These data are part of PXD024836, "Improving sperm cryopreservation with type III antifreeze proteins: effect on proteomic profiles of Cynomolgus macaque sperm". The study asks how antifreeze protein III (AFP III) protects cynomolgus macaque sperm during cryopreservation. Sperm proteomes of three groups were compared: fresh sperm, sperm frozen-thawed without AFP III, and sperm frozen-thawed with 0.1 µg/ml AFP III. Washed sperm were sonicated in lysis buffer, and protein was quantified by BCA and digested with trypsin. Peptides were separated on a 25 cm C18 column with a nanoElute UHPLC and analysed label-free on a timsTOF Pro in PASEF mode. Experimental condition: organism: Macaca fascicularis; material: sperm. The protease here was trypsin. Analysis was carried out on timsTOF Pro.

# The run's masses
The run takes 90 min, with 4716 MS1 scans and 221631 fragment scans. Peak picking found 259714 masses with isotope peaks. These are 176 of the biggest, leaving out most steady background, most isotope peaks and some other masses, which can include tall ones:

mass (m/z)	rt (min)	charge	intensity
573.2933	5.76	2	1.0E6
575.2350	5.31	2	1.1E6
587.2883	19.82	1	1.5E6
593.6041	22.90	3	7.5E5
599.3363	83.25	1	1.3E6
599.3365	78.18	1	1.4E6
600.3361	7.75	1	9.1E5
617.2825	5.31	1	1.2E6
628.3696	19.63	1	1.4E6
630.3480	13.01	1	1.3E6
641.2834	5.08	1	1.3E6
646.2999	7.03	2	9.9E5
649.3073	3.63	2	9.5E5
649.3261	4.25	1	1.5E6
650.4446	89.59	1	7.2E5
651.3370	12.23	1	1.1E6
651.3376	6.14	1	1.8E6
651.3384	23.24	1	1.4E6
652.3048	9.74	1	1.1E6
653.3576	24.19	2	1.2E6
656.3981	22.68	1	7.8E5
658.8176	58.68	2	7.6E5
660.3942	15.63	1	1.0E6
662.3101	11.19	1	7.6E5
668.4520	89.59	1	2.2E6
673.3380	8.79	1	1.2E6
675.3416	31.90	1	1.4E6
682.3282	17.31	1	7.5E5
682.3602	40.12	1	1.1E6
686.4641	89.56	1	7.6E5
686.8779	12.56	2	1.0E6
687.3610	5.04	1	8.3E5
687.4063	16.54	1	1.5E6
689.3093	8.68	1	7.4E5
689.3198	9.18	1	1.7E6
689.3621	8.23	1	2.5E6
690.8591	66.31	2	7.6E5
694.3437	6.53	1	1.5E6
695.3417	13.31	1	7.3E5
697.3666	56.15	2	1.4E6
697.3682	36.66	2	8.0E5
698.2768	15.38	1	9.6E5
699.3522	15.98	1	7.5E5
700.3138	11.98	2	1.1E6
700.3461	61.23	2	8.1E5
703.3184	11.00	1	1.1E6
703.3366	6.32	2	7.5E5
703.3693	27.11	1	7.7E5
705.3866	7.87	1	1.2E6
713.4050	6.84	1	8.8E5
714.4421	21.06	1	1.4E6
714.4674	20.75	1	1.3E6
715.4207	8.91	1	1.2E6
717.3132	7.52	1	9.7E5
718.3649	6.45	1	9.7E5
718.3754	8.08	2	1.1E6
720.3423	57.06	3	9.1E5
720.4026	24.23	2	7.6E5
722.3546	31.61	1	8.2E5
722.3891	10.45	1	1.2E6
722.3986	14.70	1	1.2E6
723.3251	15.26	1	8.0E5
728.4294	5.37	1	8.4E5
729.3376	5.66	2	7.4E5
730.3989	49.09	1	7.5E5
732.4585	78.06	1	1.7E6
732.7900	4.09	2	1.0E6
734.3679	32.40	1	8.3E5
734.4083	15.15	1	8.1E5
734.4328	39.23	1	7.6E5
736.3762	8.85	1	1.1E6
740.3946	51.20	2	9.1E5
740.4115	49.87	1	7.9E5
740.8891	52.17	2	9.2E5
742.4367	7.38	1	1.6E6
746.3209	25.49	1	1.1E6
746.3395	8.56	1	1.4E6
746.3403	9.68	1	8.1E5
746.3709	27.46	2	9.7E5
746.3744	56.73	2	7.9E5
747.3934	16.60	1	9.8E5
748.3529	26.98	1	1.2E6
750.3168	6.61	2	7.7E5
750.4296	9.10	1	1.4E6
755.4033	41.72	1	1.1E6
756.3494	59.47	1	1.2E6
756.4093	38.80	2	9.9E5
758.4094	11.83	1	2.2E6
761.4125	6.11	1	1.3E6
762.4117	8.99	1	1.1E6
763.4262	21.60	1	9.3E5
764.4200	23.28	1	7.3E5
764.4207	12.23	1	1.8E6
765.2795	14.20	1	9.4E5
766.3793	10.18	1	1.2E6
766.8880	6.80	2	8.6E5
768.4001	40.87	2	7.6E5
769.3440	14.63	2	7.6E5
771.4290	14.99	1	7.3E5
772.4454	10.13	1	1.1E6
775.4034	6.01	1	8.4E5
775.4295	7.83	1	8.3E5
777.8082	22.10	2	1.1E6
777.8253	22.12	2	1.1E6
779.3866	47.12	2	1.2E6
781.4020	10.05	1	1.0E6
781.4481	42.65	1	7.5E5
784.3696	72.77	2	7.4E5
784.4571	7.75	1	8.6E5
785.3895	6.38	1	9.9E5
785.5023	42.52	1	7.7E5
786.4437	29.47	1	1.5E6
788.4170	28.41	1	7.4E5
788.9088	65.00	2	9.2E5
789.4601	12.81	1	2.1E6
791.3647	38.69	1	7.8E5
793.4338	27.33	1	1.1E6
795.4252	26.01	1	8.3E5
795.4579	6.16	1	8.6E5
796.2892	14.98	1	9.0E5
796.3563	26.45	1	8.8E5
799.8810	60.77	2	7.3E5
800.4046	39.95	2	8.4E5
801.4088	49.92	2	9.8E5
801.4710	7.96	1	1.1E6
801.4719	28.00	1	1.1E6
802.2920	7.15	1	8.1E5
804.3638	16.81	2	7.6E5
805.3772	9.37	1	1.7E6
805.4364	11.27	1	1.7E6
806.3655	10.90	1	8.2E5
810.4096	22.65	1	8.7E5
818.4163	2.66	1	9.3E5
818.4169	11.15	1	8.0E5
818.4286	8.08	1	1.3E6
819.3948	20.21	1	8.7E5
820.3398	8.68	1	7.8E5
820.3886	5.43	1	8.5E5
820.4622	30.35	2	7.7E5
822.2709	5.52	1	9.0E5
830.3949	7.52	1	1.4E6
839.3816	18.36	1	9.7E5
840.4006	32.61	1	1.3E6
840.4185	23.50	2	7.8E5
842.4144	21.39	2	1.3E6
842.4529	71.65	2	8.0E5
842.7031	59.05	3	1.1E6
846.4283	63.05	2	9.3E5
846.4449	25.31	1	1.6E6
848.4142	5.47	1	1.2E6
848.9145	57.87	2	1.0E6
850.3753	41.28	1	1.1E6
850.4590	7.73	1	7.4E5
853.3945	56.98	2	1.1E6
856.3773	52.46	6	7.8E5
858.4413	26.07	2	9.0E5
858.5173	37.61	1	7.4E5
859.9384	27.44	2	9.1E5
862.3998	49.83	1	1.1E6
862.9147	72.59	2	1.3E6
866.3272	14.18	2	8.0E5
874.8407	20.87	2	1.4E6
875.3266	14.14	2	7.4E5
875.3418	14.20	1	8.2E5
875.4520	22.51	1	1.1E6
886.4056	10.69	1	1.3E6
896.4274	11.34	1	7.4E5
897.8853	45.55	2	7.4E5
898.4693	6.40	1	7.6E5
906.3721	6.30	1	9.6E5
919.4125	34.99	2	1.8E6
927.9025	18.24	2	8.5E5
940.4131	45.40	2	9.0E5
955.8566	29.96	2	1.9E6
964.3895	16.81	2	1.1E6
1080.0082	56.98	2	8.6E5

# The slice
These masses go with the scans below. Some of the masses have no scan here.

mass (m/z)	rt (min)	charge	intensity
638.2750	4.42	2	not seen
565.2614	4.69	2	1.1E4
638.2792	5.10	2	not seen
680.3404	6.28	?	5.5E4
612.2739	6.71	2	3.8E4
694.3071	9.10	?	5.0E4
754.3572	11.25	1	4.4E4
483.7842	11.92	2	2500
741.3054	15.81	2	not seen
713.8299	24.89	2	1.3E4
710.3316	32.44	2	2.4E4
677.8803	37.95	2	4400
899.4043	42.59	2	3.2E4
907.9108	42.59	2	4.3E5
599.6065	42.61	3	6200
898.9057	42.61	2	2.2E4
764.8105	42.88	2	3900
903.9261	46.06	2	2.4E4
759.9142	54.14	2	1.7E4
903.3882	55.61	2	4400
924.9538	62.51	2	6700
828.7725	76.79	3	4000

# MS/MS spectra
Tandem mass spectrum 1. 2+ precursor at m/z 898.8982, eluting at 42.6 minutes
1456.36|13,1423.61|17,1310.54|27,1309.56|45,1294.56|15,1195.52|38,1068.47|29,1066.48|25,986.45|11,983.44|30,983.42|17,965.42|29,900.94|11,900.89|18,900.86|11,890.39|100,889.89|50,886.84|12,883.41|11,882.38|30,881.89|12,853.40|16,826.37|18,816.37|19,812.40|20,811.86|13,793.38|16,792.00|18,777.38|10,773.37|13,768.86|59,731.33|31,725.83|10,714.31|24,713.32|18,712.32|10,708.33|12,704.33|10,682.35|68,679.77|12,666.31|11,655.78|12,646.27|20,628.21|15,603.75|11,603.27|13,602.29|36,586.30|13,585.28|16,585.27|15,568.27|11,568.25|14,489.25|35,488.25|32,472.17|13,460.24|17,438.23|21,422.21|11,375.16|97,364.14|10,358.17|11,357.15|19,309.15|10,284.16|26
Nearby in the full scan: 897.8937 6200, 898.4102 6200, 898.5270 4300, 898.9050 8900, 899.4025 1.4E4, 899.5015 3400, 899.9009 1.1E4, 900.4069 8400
Assigned peaks:
438.23: y3
682.35: y5
793.38: y6
965.42: y8
1066.48: y9
1195.52: y10
1309.56: y11
375.16: b3
488.25: b4
602.29: b5
731.33: b6
568.27: y4-NH3
646.27: y11-H2O 2+
357.15: b3-H2O
585.27: b5-NH3
713.32: b6-H2O
714.31: b6-NH3
889.89: parent-H2O 2+
890.39: parent-NH3 2+
Match: TC(cam)LLNETGDE(-h2o)PFQYK, probability 40%; alternatively TC(cam)LLNET(-h2o)GDEPFQYK, probability 35%; alternatively TC(cam)LLNETGD(-h2o)EPFQYK, probability 15%

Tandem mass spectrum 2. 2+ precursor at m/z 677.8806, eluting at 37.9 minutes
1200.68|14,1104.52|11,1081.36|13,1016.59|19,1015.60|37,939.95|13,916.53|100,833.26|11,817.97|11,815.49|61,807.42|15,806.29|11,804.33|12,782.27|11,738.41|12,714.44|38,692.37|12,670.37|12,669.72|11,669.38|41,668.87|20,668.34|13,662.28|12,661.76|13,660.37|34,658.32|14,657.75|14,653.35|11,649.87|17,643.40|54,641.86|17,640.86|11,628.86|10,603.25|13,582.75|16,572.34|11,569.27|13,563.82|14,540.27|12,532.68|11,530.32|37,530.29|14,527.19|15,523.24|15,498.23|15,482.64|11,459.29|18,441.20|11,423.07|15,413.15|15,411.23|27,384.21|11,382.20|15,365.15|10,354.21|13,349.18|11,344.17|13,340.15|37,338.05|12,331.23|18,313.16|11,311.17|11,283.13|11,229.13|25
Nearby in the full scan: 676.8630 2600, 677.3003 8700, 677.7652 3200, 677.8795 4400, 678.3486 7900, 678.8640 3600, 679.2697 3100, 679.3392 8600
Assigned peaks:
331.23: y3
459.29: y5
530.32: y6
643.40: y7
714.44: y8
815.49: y9
916.53: y10
1015.60: y11
572.34: y12 2+
1200.68: y13
340.15: b4
540.27: b6
563.82: y12-NH3 2+
640.86: y14-NH3 2+
523.24: b6-NH3
807.42: b9-H2O
668.87: parent-H2O 2+
669.38: parent-NH3 2+
Match: GPGQVTTALAGAAIK, probability 99%

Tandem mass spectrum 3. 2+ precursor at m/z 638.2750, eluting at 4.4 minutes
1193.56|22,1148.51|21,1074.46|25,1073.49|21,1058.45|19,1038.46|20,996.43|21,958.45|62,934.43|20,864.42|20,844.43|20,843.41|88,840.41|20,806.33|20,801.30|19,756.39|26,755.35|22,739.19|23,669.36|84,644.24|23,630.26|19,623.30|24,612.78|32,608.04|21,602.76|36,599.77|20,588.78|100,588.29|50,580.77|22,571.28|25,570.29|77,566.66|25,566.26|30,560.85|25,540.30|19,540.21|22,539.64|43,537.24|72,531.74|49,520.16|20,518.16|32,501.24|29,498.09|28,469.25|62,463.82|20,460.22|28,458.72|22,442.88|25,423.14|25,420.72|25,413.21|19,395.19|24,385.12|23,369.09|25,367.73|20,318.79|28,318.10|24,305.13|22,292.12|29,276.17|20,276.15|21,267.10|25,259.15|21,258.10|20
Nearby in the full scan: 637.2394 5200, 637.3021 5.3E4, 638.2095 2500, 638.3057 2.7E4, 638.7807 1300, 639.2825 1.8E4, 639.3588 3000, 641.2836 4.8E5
Assigned peaks:
469.25: y4
570.29: y5
669.36: y6
756.39: y7
843.41: y8
958.45: y9
1073.49: y10
537.24: y10 2+
602.76: y11 2+
318.10: b3
520.16: b5
395.19: y3-NH3
413.21: y8-H2O 2+
Match: AMDDSSVTGHQK, probability 99%

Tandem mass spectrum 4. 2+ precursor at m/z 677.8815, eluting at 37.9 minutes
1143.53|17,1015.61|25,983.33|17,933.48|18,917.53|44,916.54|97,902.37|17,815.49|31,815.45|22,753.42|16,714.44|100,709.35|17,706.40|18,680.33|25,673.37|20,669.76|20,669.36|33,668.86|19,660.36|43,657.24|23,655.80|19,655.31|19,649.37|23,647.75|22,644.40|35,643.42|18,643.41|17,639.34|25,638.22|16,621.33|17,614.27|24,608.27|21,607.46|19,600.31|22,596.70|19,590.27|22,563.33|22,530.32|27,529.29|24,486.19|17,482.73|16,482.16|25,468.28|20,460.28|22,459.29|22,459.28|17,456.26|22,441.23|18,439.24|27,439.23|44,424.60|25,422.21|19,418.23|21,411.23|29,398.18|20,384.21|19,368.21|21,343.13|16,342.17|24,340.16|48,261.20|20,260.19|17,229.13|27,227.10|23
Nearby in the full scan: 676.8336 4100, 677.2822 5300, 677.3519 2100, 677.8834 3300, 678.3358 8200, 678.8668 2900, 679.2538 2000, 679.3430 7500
The same precursor as scan 2 and at about the same time. Recurring here: that scan's b4, y5, y6, y7, y8, y9, y10 and y11.
Assigned peaks:
260.19: y2
459.29: y5
530.32: y6
643.41: y7
714.44: y8
815.49: y9
916.54: y10
1015.61: y11
649.37: y14 2+
340.16: b4
439.23: b5
563.33: y12-H2O 2+
422.21: b5-NH3
411.23: a5
668.86: parent-H2O 2+
669.36: parent-NH3 2+
Match: GPGQVTTALAGAAIK, probability 99%

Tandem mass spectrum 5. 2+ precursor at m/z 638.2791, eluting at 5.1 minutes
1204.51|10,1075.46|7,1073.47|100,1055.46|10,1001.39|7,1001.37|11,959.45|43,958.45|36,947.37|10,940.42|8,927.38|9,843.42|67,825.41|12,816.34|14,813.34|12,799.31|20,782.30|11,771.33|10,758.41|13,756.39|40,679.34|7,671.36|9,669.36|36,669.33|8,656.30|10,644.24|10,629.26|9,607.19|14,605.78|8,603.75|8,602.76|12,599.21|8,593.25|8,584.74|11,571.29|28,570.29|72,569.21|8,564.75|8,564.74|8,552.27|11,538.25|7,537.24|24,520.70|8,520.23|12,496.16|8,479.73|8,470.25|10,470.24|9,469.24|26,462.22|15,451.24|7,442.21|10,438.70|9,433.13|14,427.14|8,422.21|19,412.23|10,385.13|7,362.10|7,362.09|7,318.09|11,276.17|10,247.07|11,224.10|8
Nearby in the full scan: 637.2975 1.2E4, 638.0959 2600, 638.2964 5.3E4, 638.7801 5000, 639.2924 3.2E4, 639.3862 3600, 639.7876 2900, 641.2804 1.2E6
Same precursor as scan 3. Shared peaks include that scan's y5, y6, y7, y8, y9, y10, y10 2+ and y11 2+.
Assigned peaks:
412.23: y3
469.24: y4
570.29: y5
669.36: y6
756.39: y7
843.42: y8
422.21: y8 2+
958.45: y9
479.73: y9 2+
1073.47: y10
537.24: y10 2+
1204.51: y11
602.76: y11 2+
433.13: b4
607.19: b6
1001.39: b10
451.24: y4-H2O
552.27: y5-H2O
825.41: y8-H2O
1055.46: y10-H2O
629.26: parent-H2O 2+
318.09: int. DDS
959.45: y9 isotope
Match: AMDDSSVTGHQK, probability 99%

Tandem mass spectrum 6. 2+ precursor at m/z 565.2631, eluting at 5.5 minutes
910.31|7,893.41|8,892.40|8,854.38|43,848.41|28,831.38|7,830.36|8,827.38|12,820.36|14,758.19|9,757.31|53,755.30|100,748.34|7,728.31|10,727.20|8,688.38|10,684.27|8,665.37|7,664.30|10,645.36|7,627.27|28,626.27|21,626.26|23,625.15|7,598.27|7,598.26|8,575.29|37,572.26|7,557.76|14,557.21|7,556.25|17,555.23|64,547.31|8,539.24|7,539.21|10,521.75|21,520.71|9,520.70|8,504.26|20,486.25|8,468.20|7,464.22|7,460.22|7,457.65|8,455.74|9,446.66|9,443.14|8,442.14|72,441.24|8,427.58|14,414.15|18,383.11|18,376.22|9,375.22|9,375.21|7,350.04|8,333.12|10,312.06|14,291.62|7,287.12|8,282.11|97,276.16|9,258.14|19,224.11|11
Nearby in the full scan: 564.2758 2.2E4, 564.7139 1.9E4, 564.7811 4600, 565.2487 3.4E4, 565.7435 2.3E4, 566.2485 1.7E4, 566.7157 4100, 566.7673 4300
Assigned peaks:
575.29: y5
688.38: y6
848.41: y7
282.11: b3
442.14: b4
555.23: b5
684.27: b6
831.38: y7-NH3
414.15: a4
556.25: parent-H2O 2+
Match: GSHC(cam)LEVTVQ, probability 90%

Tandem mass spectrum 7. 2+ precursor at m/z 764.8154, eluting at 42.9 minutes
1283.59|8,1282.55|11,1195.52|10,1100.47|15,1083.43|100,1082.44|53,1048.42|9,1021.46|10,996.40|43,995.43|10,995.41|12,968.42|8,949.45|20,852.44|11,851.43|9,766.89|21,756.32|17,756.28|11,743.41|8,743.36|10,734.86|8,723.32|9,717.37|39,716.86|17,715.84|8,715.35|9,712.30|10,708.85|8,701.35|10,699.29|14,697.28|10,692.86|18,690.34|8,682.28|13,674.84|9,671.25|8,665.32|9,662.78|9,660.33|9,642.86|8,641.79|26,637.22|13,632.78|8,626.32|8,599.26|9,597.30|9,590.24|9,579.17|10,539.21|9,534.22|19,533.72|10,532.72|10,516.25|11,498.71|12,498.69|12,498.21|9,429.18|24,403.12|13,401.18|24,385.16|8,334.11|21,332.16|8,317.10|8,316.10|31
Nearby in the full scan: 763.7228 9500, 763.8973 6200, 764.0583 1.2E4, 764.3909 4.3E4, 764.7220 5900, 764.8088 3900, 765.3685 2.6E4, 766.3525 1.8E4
Assigned peaks:
697.28: y5
995.43: y8
498.21: y8 2+
1082.44: y9
1195.52: y10
1282.55: y11
641.79: y11 2+
334.11: b3
534.22: b5
532.72: y9-H2O 2+
632.78: y11-H2O 2+
316.10: b3-H2O
429.18: b4-H2O
756.32: parent-NH3 2+
332.16: int. MSI
Match: DMSISNTT(-h2o)MDEFR, probability 10%; alternatively DMSISNT(-h2o)TMDEFR, probability 10%; alternatively DMSISNTTMD(-h2o)EFR, probability 10%; alternatively DMSISNTTMDE(-h2o)FR, probability 5%

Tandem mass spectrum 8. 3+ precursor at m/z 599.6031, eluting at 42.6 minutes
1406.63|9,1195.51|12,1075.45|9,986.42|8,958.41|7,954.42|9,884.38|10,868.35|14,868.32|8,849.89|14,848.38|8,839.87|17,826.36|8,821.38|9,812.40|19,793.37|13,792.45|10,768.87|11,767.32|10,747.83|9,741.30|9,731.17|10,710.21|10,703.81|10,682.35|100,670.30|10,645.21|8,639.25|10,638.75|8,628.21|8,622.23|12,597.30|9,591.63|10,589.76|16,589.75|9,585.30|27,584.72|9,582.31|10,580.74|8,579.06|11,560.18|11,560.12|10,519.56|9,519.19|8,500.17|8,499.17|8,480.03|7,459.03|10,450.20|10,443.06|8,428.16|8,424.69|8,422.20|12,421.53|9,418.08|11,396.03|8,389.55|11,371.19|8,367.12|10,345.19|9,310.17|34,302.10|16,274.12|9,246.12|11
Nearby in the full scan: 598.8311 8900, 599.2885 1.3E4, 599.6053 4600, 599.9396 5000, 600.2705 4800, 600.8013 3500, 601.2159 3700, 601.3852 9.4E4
Assigned peaks:
310.17: y2
585.30: y4
682.35: y5
1195.51: y10
848.38: y14 2+
986.42: b9
793.37: y6-H2O
589.76: y10-NH3 2+
839.87: y14-NH3 2+
302.10: int. GDE
Match: TC(cam)LLNET(-h2o)GDEPFQYK, probability 10%; alternatively TC(cam)LLNETGDE(-h2o)PFQYK, probability 10%; alternatively TC(cam)LLNETGD(-h2o)EPFQYK, probability 5%; alternatively TC(cam)LLNE(-h2o)TGDEPFQYK, probability 5%

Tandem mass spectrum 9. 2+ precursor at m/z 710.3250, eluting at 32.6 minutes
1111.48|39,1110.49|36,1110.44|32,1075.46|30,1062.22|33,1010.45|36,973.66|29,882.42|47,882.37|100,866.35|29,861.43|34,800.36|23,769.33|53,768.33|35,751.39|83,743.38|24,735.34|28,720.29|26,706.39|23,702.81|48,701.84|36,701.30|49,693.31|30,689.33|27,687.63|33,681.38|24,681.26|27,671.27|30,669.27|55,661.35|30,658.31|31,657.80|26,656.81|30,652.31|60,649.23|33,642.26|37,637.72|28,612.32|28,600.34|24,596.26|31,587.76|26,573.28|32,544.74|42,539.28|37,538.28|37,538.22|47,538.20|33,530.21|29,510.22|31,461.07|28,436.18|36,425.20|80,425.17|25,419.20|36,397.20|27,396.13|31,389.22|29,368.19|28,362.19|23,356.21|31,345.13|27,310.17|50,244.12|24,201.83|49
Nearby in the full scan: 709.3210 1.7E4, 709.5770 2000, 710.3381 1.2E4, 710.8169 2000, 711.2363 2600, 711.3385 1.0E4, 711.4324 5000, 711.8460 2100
Assigned peaks:
310.17: y2
425.20: y3
538.28: y4
652.31: y5
751.39: y6
882.42: y7
596.26: y10 2+
538.22: b5
669.27: b6
768.33: b7
882.37: b8
1110.49: b10
587.76: y10-NH3 2+
510.22: a5
Match: DIDGHMVNLDKY, probability 99%

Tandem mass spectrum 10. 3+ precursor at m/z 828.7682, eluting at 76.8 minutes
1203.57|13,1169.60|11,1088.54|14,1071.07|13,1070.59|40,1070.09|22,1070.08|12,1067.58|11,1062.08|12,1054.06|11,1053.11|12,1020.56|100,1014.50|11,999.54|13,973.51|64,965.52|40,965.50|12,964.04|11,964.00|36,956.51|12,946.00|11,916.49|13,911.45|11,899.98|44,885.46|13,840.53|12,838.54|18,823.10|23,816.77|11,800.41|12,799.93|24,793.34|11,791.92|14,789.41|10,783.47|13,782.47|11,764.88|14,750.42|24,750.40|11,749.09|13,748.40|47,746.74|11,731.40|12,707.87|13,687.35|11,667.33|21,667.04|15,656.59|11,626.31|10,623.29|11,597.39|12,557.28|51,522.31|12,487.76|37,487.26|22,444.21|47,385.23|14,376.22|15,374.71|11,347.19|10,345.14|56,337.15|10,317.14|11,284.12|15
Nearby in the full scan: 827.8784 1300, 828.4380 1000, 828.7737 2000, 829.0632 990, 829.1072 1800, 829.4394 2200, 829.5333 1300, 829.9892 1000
Assigned peaks: no ion series assigned
Match: no confident match

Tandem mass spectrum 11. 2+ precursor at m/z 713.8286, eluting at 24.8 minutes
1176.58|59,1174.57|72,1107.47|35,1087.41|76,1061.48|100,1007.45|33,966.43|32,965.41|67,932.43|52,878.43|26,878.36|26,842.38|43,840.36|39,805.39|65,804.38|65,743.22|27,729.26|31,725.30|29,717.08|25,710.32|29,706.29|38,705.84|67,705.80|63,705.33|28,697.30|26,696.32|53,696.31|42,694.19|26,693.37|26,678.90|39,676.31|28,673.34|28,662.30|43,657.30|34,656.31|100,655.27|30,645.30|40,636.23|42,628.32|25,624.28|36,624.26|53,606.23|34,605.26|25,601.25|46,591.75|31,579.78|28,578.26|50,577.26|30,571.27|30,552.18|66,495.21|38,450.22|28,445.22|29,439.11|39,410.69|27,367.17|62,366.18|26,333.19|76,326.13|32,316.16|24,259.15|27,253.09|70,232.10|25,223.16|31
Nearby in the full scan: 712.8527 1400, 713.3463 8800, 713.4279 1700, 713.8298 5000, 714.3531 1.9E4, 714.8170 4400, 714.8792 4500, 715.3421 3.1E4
Assigned peaks:
333.19: y2
577.26: y4
804.38: y6
932.43: y7
1061.48: y8
1174.57: y9
656.31: y10 2+
253.09: b2
366.18: b3
495.21: b4
965.41: b8
316.16: y2-NH3
605.26: b5-H2O
805.39: y6 isotope
Match: DHLEQNLDEWK, probability 99%

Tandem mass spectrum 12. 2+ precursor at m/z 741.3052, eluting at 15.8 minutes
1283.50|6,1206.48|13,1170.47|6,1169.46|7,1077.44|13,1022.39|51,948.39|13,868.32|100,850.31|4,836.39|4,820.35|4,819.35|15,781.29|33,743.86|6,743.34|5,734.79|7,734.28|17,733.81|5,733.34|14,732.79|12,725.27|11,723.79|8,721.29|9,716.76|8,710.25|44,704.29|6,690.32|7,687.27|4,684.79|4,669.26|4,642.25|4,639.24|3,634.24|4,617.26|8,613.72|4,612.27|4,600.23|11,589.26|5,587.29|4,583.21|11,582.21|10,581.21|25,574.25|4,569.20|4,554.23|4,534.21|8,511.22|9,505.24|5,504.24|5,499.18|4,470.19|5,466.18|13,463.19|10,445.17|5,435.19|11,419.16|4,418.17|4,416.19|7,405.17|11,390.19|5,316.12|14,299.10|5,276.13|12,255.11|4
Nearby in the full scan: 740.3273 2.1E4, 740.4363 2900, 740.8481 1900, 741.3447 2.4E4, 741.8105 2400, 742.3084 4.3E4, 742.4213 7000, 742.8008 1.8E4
Assigned peaks:
390.19: y3
504.24: y4
690.32: y5
819.35: y6
948.39: y7
1077.44: y8
1206.48: y9
276.13: b2
405.17: b3
534.21: b4
732.79: parent-NH3 2+
Match: FQEEEEWNDQK, probability 90%

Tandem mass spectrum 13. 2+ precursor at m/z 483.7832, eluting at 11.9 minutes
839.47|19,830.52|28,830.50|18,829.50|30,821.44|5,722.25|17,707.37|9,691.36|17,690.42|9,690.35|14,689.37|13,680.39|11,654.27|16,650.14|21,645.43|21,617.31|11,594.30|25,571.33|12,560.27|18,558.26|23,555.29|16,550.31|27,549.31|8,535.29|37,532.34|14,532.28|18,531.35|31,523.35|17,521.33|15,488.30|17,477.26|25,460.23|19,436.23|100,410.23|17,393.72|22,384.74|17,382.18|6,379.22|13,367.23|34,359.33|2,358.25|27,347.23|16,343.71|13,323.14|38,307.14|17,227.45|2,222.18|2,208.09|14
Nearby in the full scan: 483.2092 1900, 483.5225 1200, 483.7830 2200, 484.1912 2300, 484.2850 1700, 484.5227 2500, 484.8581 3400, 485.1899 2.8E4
Assigned peaks:
347.23: y3
531.35: y5
829.50: y8
323.14: b3
436.23: b4
549.31: b5
707.37: b7
532.28: b5-NH3
689.37: b7-H2O
690.35: b7-NH3
Match: HNAILASIK, probability 98%

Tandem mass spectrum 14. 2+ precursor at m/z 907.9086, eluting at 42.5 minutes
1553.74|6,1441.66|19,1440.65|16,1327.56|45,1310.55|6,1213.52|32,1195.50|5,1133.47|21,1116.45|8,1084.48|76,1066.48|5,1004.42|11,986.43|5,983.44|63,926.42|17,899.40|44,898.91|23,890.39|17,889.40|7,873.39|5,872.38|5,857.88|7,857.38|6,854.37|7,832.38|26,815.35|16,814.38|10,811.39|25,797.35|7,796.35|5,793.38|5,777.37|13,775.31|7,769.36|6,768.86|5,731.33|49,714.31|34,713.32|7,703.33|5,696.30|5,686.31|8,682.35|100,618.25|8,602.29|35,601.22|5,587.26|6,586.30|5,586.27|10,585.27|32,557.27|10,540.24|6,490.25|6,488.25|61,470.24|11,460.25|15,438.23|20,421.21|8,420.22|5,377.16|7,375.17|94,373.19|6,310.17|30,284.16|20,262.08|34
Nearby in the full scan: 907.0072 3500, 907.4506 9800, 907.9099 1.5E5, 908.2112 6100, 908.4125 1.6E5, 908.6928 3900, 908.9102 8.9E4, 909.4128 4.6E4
Assigned peaks:
310.17: y2
438.23: y3
682.35: y5
811.39: y6
926.42: y7
983.44: y8
1084.48: y9
1213.52: y10
1327.56: y11
1440.65: y12
1553.74: y13
777.37: y13 2+
857.38: y14 2+
262.08: b2
375.17: b3
488.25: b4
602.29: b5
731.33: b6
832.38: b7
889.40: b8
1004.42: b9
1133.47: b10
420.22: y3-H2O
421.21: y3-NH3
793.38: y6-H2O
1066.48: y9-H2O
1310.55: y11-NH3
768.86: y13-NH3 2+
713.32: b6-H2O
714.31: b6-NH3
814.38: b7-H2O
815.35: b7-NH3
460.25: a4
703.33: a6
898.91: parent-H2O 2+
899.40: parent-NH3 2+
373.19: int. PFQ
769.36: y13-NH3 2+ isotope
857.88: y14 2+ isotope
1441.66: y12 isotope
Match: TC(cam)LLNETGDEPFQYK, probability 99%

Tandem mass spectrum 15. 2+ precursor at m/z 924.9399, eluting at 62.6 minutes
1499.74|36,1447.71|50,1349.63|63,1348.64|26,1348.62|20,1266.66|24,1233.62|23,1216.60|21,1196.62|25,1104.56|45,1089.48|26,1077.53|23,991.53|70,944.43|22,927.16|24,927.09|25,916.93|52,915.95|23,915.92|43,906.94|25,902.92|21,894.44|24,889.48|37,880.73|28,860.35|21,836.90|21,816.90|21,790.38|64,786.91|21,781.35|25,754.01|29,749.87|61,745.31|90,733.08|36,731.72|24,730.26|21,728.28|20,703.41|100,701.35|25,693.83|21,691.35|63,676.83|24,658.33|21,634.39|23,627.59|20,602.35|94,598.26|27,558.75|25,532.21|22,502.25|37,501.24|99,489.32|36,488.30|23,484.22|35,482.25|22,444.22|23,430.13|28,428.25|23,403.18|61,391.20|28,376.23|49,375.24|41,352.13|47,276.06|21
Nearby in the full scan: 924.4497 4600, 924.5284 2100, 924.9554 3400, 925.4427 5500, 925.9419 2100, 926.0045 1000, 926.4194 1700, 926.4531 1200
Assigned peaks:
375.24: y3
602.35: y5
703.41: y6
889.48: y7
1104.56: y9
1233.62: y10
1348.64: y11
1447.71: y12
745.31: b7
1216.60: y10-NH3
484.22: b5-NH3
598.26: b6-H2O
728.28: b7-NH3
915.95: parent-H2O 2+
428.25: int. NLLS
Match: GNVMVDENTWTNLLSR, probability 99%

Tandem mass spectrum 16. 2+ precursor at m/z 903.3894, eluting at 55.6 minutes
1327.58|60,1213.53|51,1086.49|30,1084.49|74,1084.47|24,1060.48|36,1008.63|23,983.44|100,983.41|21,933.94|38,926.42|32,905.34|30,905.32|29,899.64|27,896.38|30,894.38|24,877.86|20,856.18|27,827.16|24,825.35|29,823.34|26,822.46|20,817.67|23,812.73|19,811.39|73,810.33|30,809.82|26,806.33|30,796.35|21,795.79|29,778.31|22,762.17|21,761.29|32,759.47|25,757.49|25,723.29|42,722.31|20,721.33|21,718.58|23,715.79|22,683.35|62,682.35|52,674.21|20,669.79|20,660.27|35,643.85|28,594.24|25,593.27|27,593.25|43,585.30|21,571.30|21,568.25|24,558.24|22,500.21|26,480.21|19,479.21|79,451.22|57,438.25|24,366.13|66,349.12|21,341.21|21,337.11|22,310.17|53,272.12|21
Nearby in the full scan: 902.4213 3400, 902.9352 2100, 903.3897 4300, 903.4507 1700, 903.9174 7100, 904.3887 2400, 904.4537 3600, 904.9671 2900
Compared with scan 14, the neutral mass is about 9.04 Da lighter. Shared peaks include that scan's y2, y5, y6, y7, y8, y9, y10 and y11. Shifted by that mass: scan 14's b3 to 366.13, b4 to 479.21, b5 to 593.25, b6 to 722.31, b7 to 823.34.
Assigned peaks:
310.17: y2
585.30: y4
682.35: y5
811.39: y6
926.42: y7
983.44: y8
1084.49: y9
1213.53: y10
1327.58: y11
366.13: b3
479.21: b4
593.25: b5
722.31: b6
823.34: b7
806.33: b7-NH3
451.22: a4
894.38: parent-H2O 2+
Match: TC(triox)LLNETGDEPFQYK, probability 85%

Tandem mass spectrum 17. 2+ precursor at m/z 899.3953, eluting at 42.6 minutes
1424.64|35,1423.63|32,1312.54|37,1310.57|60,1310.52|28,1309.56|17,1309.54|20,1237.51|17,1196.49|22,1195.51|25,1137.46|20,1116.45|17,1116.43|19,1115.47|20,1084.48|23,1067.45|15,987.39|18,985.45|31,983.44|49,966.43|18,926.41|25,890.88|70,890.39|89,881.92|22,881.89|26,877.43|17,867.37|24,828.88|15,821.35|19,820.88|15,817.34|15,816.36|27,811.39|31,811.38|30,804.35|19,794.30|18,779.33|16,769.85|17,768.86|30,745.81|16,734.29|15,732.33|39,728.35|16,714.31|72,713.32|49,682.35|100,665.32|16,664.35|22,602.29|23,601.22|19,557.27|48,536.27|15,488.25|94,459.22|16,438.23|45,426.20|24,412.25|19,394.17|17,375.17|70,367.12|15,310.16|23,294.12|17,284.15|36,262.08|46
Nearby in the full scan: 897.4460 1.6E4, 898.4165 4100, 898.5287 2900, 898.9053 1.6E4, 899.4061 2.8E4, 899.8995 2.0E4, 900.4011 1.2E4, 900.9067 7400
Assigned peaks:
438.23: y3
682.35: y5
811.39: y6
926.41: y7
983.44: y8
1084.48: y9
1310.57: y11
1423.63: y12
768.86: y13 2+
262.08: b2
375.17: b3
488.25: b4
714.31: b6
987.39: b9
1116.45: b10
665.32: y5-NH3
966.43: y8-NH3
1067.45: y9-NH3
1195.51: b11-H2O
1196.49: b11-NH3
890.39: parent-H2O 2+
890.88: parent-NH3 2+
1424.64: y12 isotope
Match: TC(cam)LLN(-nh3)ETGDEPFQYK, probability 50%

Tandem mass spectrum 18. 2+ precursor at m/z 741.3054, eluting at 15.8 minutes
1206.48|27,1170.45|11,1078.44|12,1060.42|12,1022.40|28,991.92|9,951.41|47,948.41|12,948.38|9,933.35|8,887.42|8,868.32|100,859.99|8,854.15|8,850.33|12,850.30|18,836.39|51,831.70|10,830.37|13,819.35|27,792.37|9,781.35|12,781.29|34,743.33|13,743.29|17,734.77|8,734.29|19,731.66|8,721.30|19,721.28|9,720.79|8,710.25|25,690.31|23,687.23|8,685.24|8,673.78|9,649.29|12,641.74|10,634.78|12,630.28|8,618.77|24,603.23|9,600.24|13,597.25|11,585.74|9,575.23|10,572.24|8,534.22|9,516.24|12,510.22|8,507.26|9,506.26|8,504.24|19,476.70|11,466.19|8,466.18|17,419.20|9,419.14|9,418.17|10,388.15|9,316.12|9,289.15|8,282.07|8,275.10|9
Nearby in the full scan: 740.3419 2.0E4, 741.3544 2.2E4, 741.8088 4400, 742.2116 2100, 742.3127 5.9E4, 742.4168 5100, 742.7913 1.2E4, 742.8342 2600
The same precursor as scan 12 and at about the same time. Recurring here: scan 12's b4, y4, y5, y6, y7 and y9.
Assigned peaks:
504.24: y4
690.31: y5
819.35: y6
948.41: y7
1206.48: y9
534.22: b4
466.19: y7-NH3 2+
1060.42: y8-NH3
388.15: b3-NH3
Match: FQEEEEWNDQK, probability 99%

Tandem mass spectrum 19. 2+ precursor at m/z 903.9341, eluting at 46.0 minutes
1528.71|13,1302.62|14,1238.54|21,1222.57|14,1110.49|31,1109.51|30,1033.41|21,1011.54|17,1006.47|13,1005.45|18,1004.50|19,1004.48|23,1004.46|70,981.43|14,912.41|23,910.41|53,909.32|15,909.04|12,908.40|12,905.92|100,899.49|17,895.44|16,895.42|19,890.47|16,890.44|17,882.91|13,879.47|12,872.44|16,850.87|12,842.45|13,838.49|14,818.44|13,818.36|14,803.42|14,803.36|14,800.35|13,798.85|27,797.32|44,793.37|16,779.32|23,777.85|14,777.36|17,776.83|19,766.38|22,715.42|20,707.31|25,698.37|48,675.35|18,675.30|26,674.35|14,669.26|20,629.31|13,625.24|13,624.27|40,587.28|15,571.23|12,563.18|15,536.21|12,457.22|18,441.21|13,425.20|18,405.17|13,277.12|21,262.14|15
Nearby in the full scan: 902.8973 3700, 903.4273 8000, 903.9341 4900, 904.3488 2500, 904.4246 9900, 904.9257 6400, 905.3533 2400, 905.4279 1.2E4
Assigned peaks:
262.14: y2
425.20: y3
669.26: y5
797.32: y6
910.41: y7
981.43: y8
1109.51: y9
1222.57: y10
457.22: b4
698.37: b6
779.32: y6-H2O
1528.71: b13-NH3
895.42: parent-NH3 2+
Match: LVEDQIQALQDEYDK, probability 99%

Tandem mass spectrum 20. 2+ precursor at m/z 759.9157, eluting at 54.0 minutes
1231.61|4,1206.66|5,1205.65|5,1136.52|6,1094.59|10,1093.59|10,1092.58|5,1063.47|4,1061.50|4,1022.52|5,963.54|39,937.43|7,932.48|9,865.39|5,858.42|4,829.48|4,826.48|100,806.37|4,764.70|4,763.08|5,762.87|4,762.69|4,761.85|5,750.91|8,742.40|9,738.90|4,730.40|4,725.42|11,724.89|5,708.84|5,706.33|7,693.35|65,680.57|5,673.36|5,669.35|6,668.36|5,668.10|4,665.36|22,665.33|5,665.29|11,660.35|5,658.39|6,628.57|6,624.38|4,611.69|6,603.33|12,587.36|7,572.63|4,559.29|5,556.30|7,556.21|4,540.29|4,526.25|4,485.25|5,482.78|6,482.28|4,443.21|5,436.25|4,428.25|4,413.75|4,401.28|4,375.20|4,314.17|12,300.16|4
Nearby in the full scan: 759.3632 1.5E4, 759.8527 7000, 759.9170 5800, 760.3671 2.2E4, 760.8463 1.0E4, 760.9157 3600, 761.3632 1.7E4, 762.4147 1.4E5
Assigned peaks:
401.28: y3
587.36: y4
658.39: y5
826.48: y7
413.75: y7 2+
963.54: y8
482.28: y8 2+
1092.58: y9
1205.65: y10
603.33: y10 2+
314.17: b3
556.30: b5
693.35: b6
932.48: b9
665.36: a6
750.91: parent-H2O 2+
485.25: int. LELE
1206.66: y10 isotope
Match: ALELEHPAAWLLR, probability 99%

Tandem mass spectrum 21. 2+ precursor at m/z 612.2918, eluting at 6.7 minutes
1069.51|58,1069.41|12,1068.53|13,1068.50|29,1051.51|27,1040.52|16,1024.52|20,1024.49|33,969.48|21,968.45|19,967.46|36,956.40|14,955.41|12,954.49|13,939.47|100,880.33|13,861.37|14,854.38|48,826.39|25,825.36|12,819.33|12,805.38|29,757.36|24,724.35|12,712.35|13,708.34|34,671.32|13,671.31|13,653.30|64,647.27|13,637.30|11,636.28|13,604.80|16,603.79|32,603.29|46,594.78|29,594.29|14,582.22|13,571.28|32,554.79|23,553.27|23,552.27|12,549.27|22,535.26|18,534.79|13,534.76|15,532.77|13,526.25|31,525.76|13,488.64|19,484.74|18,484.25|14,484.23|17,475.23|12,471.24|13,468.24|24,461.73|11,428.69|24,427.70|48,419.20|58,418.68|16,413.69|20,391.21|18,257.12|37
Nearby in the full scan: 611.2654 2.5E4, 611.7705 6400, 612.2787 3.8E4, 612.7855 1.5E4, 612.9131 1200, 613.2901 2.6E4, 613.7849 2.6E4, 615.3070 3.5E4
Assigned peaks:
257.12: y2
484.25: y4
571.28: y5
708.34: y6
805.38: y7
554.79: y9 2+
419.20: b3
653.30: b5
854.38: b7
427.70: b7 2+
967.46: b8
484.23: b8 2+
1068.53: b9
534.76: b9 2+
553.27: y5-H2O
636.28: b5-NH3
418.68: b7-H2O 2+
475.23: b8-H2O 2+
1051.51: b9-NH3
525.76: b9-H2O 2+
526.25: b9-NH3 2+
391.21: a3
826.39: a7
939.47: a8
1040.52: a9
603.29: parent-H2O 2+
603.79: parent-NH3 2+
484.74: b8 2+ isotope
535.26: b9 2+ isotope
Match: DRFPHSNLTH, probability 99%

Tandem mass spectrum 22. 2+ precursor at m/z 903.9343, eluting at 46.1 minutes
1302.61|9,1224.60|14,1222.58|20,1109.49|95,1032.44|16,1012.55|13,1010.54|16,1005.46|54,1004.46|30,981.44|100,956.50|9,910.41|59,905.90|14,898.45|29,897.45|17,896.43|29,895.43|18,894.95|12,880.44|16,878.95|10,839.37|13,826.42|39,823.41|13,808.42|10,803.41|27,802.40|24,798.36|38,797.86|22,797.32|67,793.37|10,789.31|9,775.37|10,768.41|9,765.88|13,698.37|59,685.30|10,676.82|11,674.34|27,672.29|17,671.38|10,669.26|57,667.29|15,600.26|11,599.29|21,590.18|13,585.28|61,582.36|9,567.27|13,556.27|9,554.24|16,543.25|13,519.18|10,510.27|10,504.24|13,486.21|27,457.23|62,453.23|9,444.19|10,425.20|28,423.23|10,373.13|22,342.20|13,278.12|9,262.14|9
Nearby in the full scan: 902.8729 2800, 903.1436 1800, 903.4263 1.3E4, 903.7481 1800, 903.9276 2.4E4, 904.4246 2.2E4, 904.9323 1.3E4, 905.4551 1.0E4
Same precursor as scan 19 and at about the same time. Shared peaks include that scan's y2, y3, y5, y6, y7, y8, y9 and y10.
Assigned peaks:
262.14: y2
425.20: y3
554.24: y4
669.26: y5
797.32: y6
910.41: y7
981.44: y8
1109.49: y9
1222.58: y10
797.86: y13 2+
342.20: b3
457.23: b4
585.28: b5
698.37: b6
826.42: b7
897.45: b8
1010.54: b9
567.27: b5-H2O
808.42: b7-H2O
880.44: b8-NH3
894.95: parent-H2O 2+
895.43: parent-NH3 2+
373.13: int. EDQ
486.21: int. EDQI
798.36: y13 2+ isotope
Match: LVEDQIQALQDEYDK, probability 99%

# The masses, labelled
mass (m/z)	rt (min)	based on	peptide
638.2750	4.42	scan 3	AMDDSSVTGHQK
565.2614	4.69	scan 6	GSHC(cam)LEVTVQ
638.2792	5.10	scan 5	AMDDSSVTGHQK
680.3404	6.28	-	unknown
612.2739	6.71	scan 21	DRFPHSNLTH
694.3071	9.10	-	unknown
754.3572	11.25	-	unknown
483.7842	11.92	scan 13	HNAILASIK
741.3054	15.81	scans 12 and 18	FQEEEEWNDQK
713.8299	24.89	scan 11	DHLEQNLDEWK
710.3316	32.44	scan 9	DIDGHMVNLDKY
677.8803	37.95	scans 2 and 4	GPGQVTTALAGAAIK
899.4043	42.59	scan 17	TC(cam)LLN(-nh3)ETGDEPFQYK (only a guess)
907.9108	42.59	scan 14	TC(cam)LLNETGDEPFQYK
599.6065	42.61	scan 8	TC(cam)LLNET(-h2o)GDEPFQYK (only a guess)
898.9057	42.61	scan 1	TC(cam)LLNETGDE(-h2o)PFQYK (site uncertain)
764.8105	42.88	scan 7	DMSISNTT(-h2o)MDEFR (only a guess)
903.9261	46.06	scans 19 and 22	LVEDQIQALQDEYDK
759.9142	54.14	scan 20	ALELEHPAAWLLR
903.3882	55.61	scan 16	TC(triox)LLNETGDEPFQYK
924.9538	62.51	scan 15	GNVMVDENTWTNLLSR
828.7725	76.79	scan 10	unknown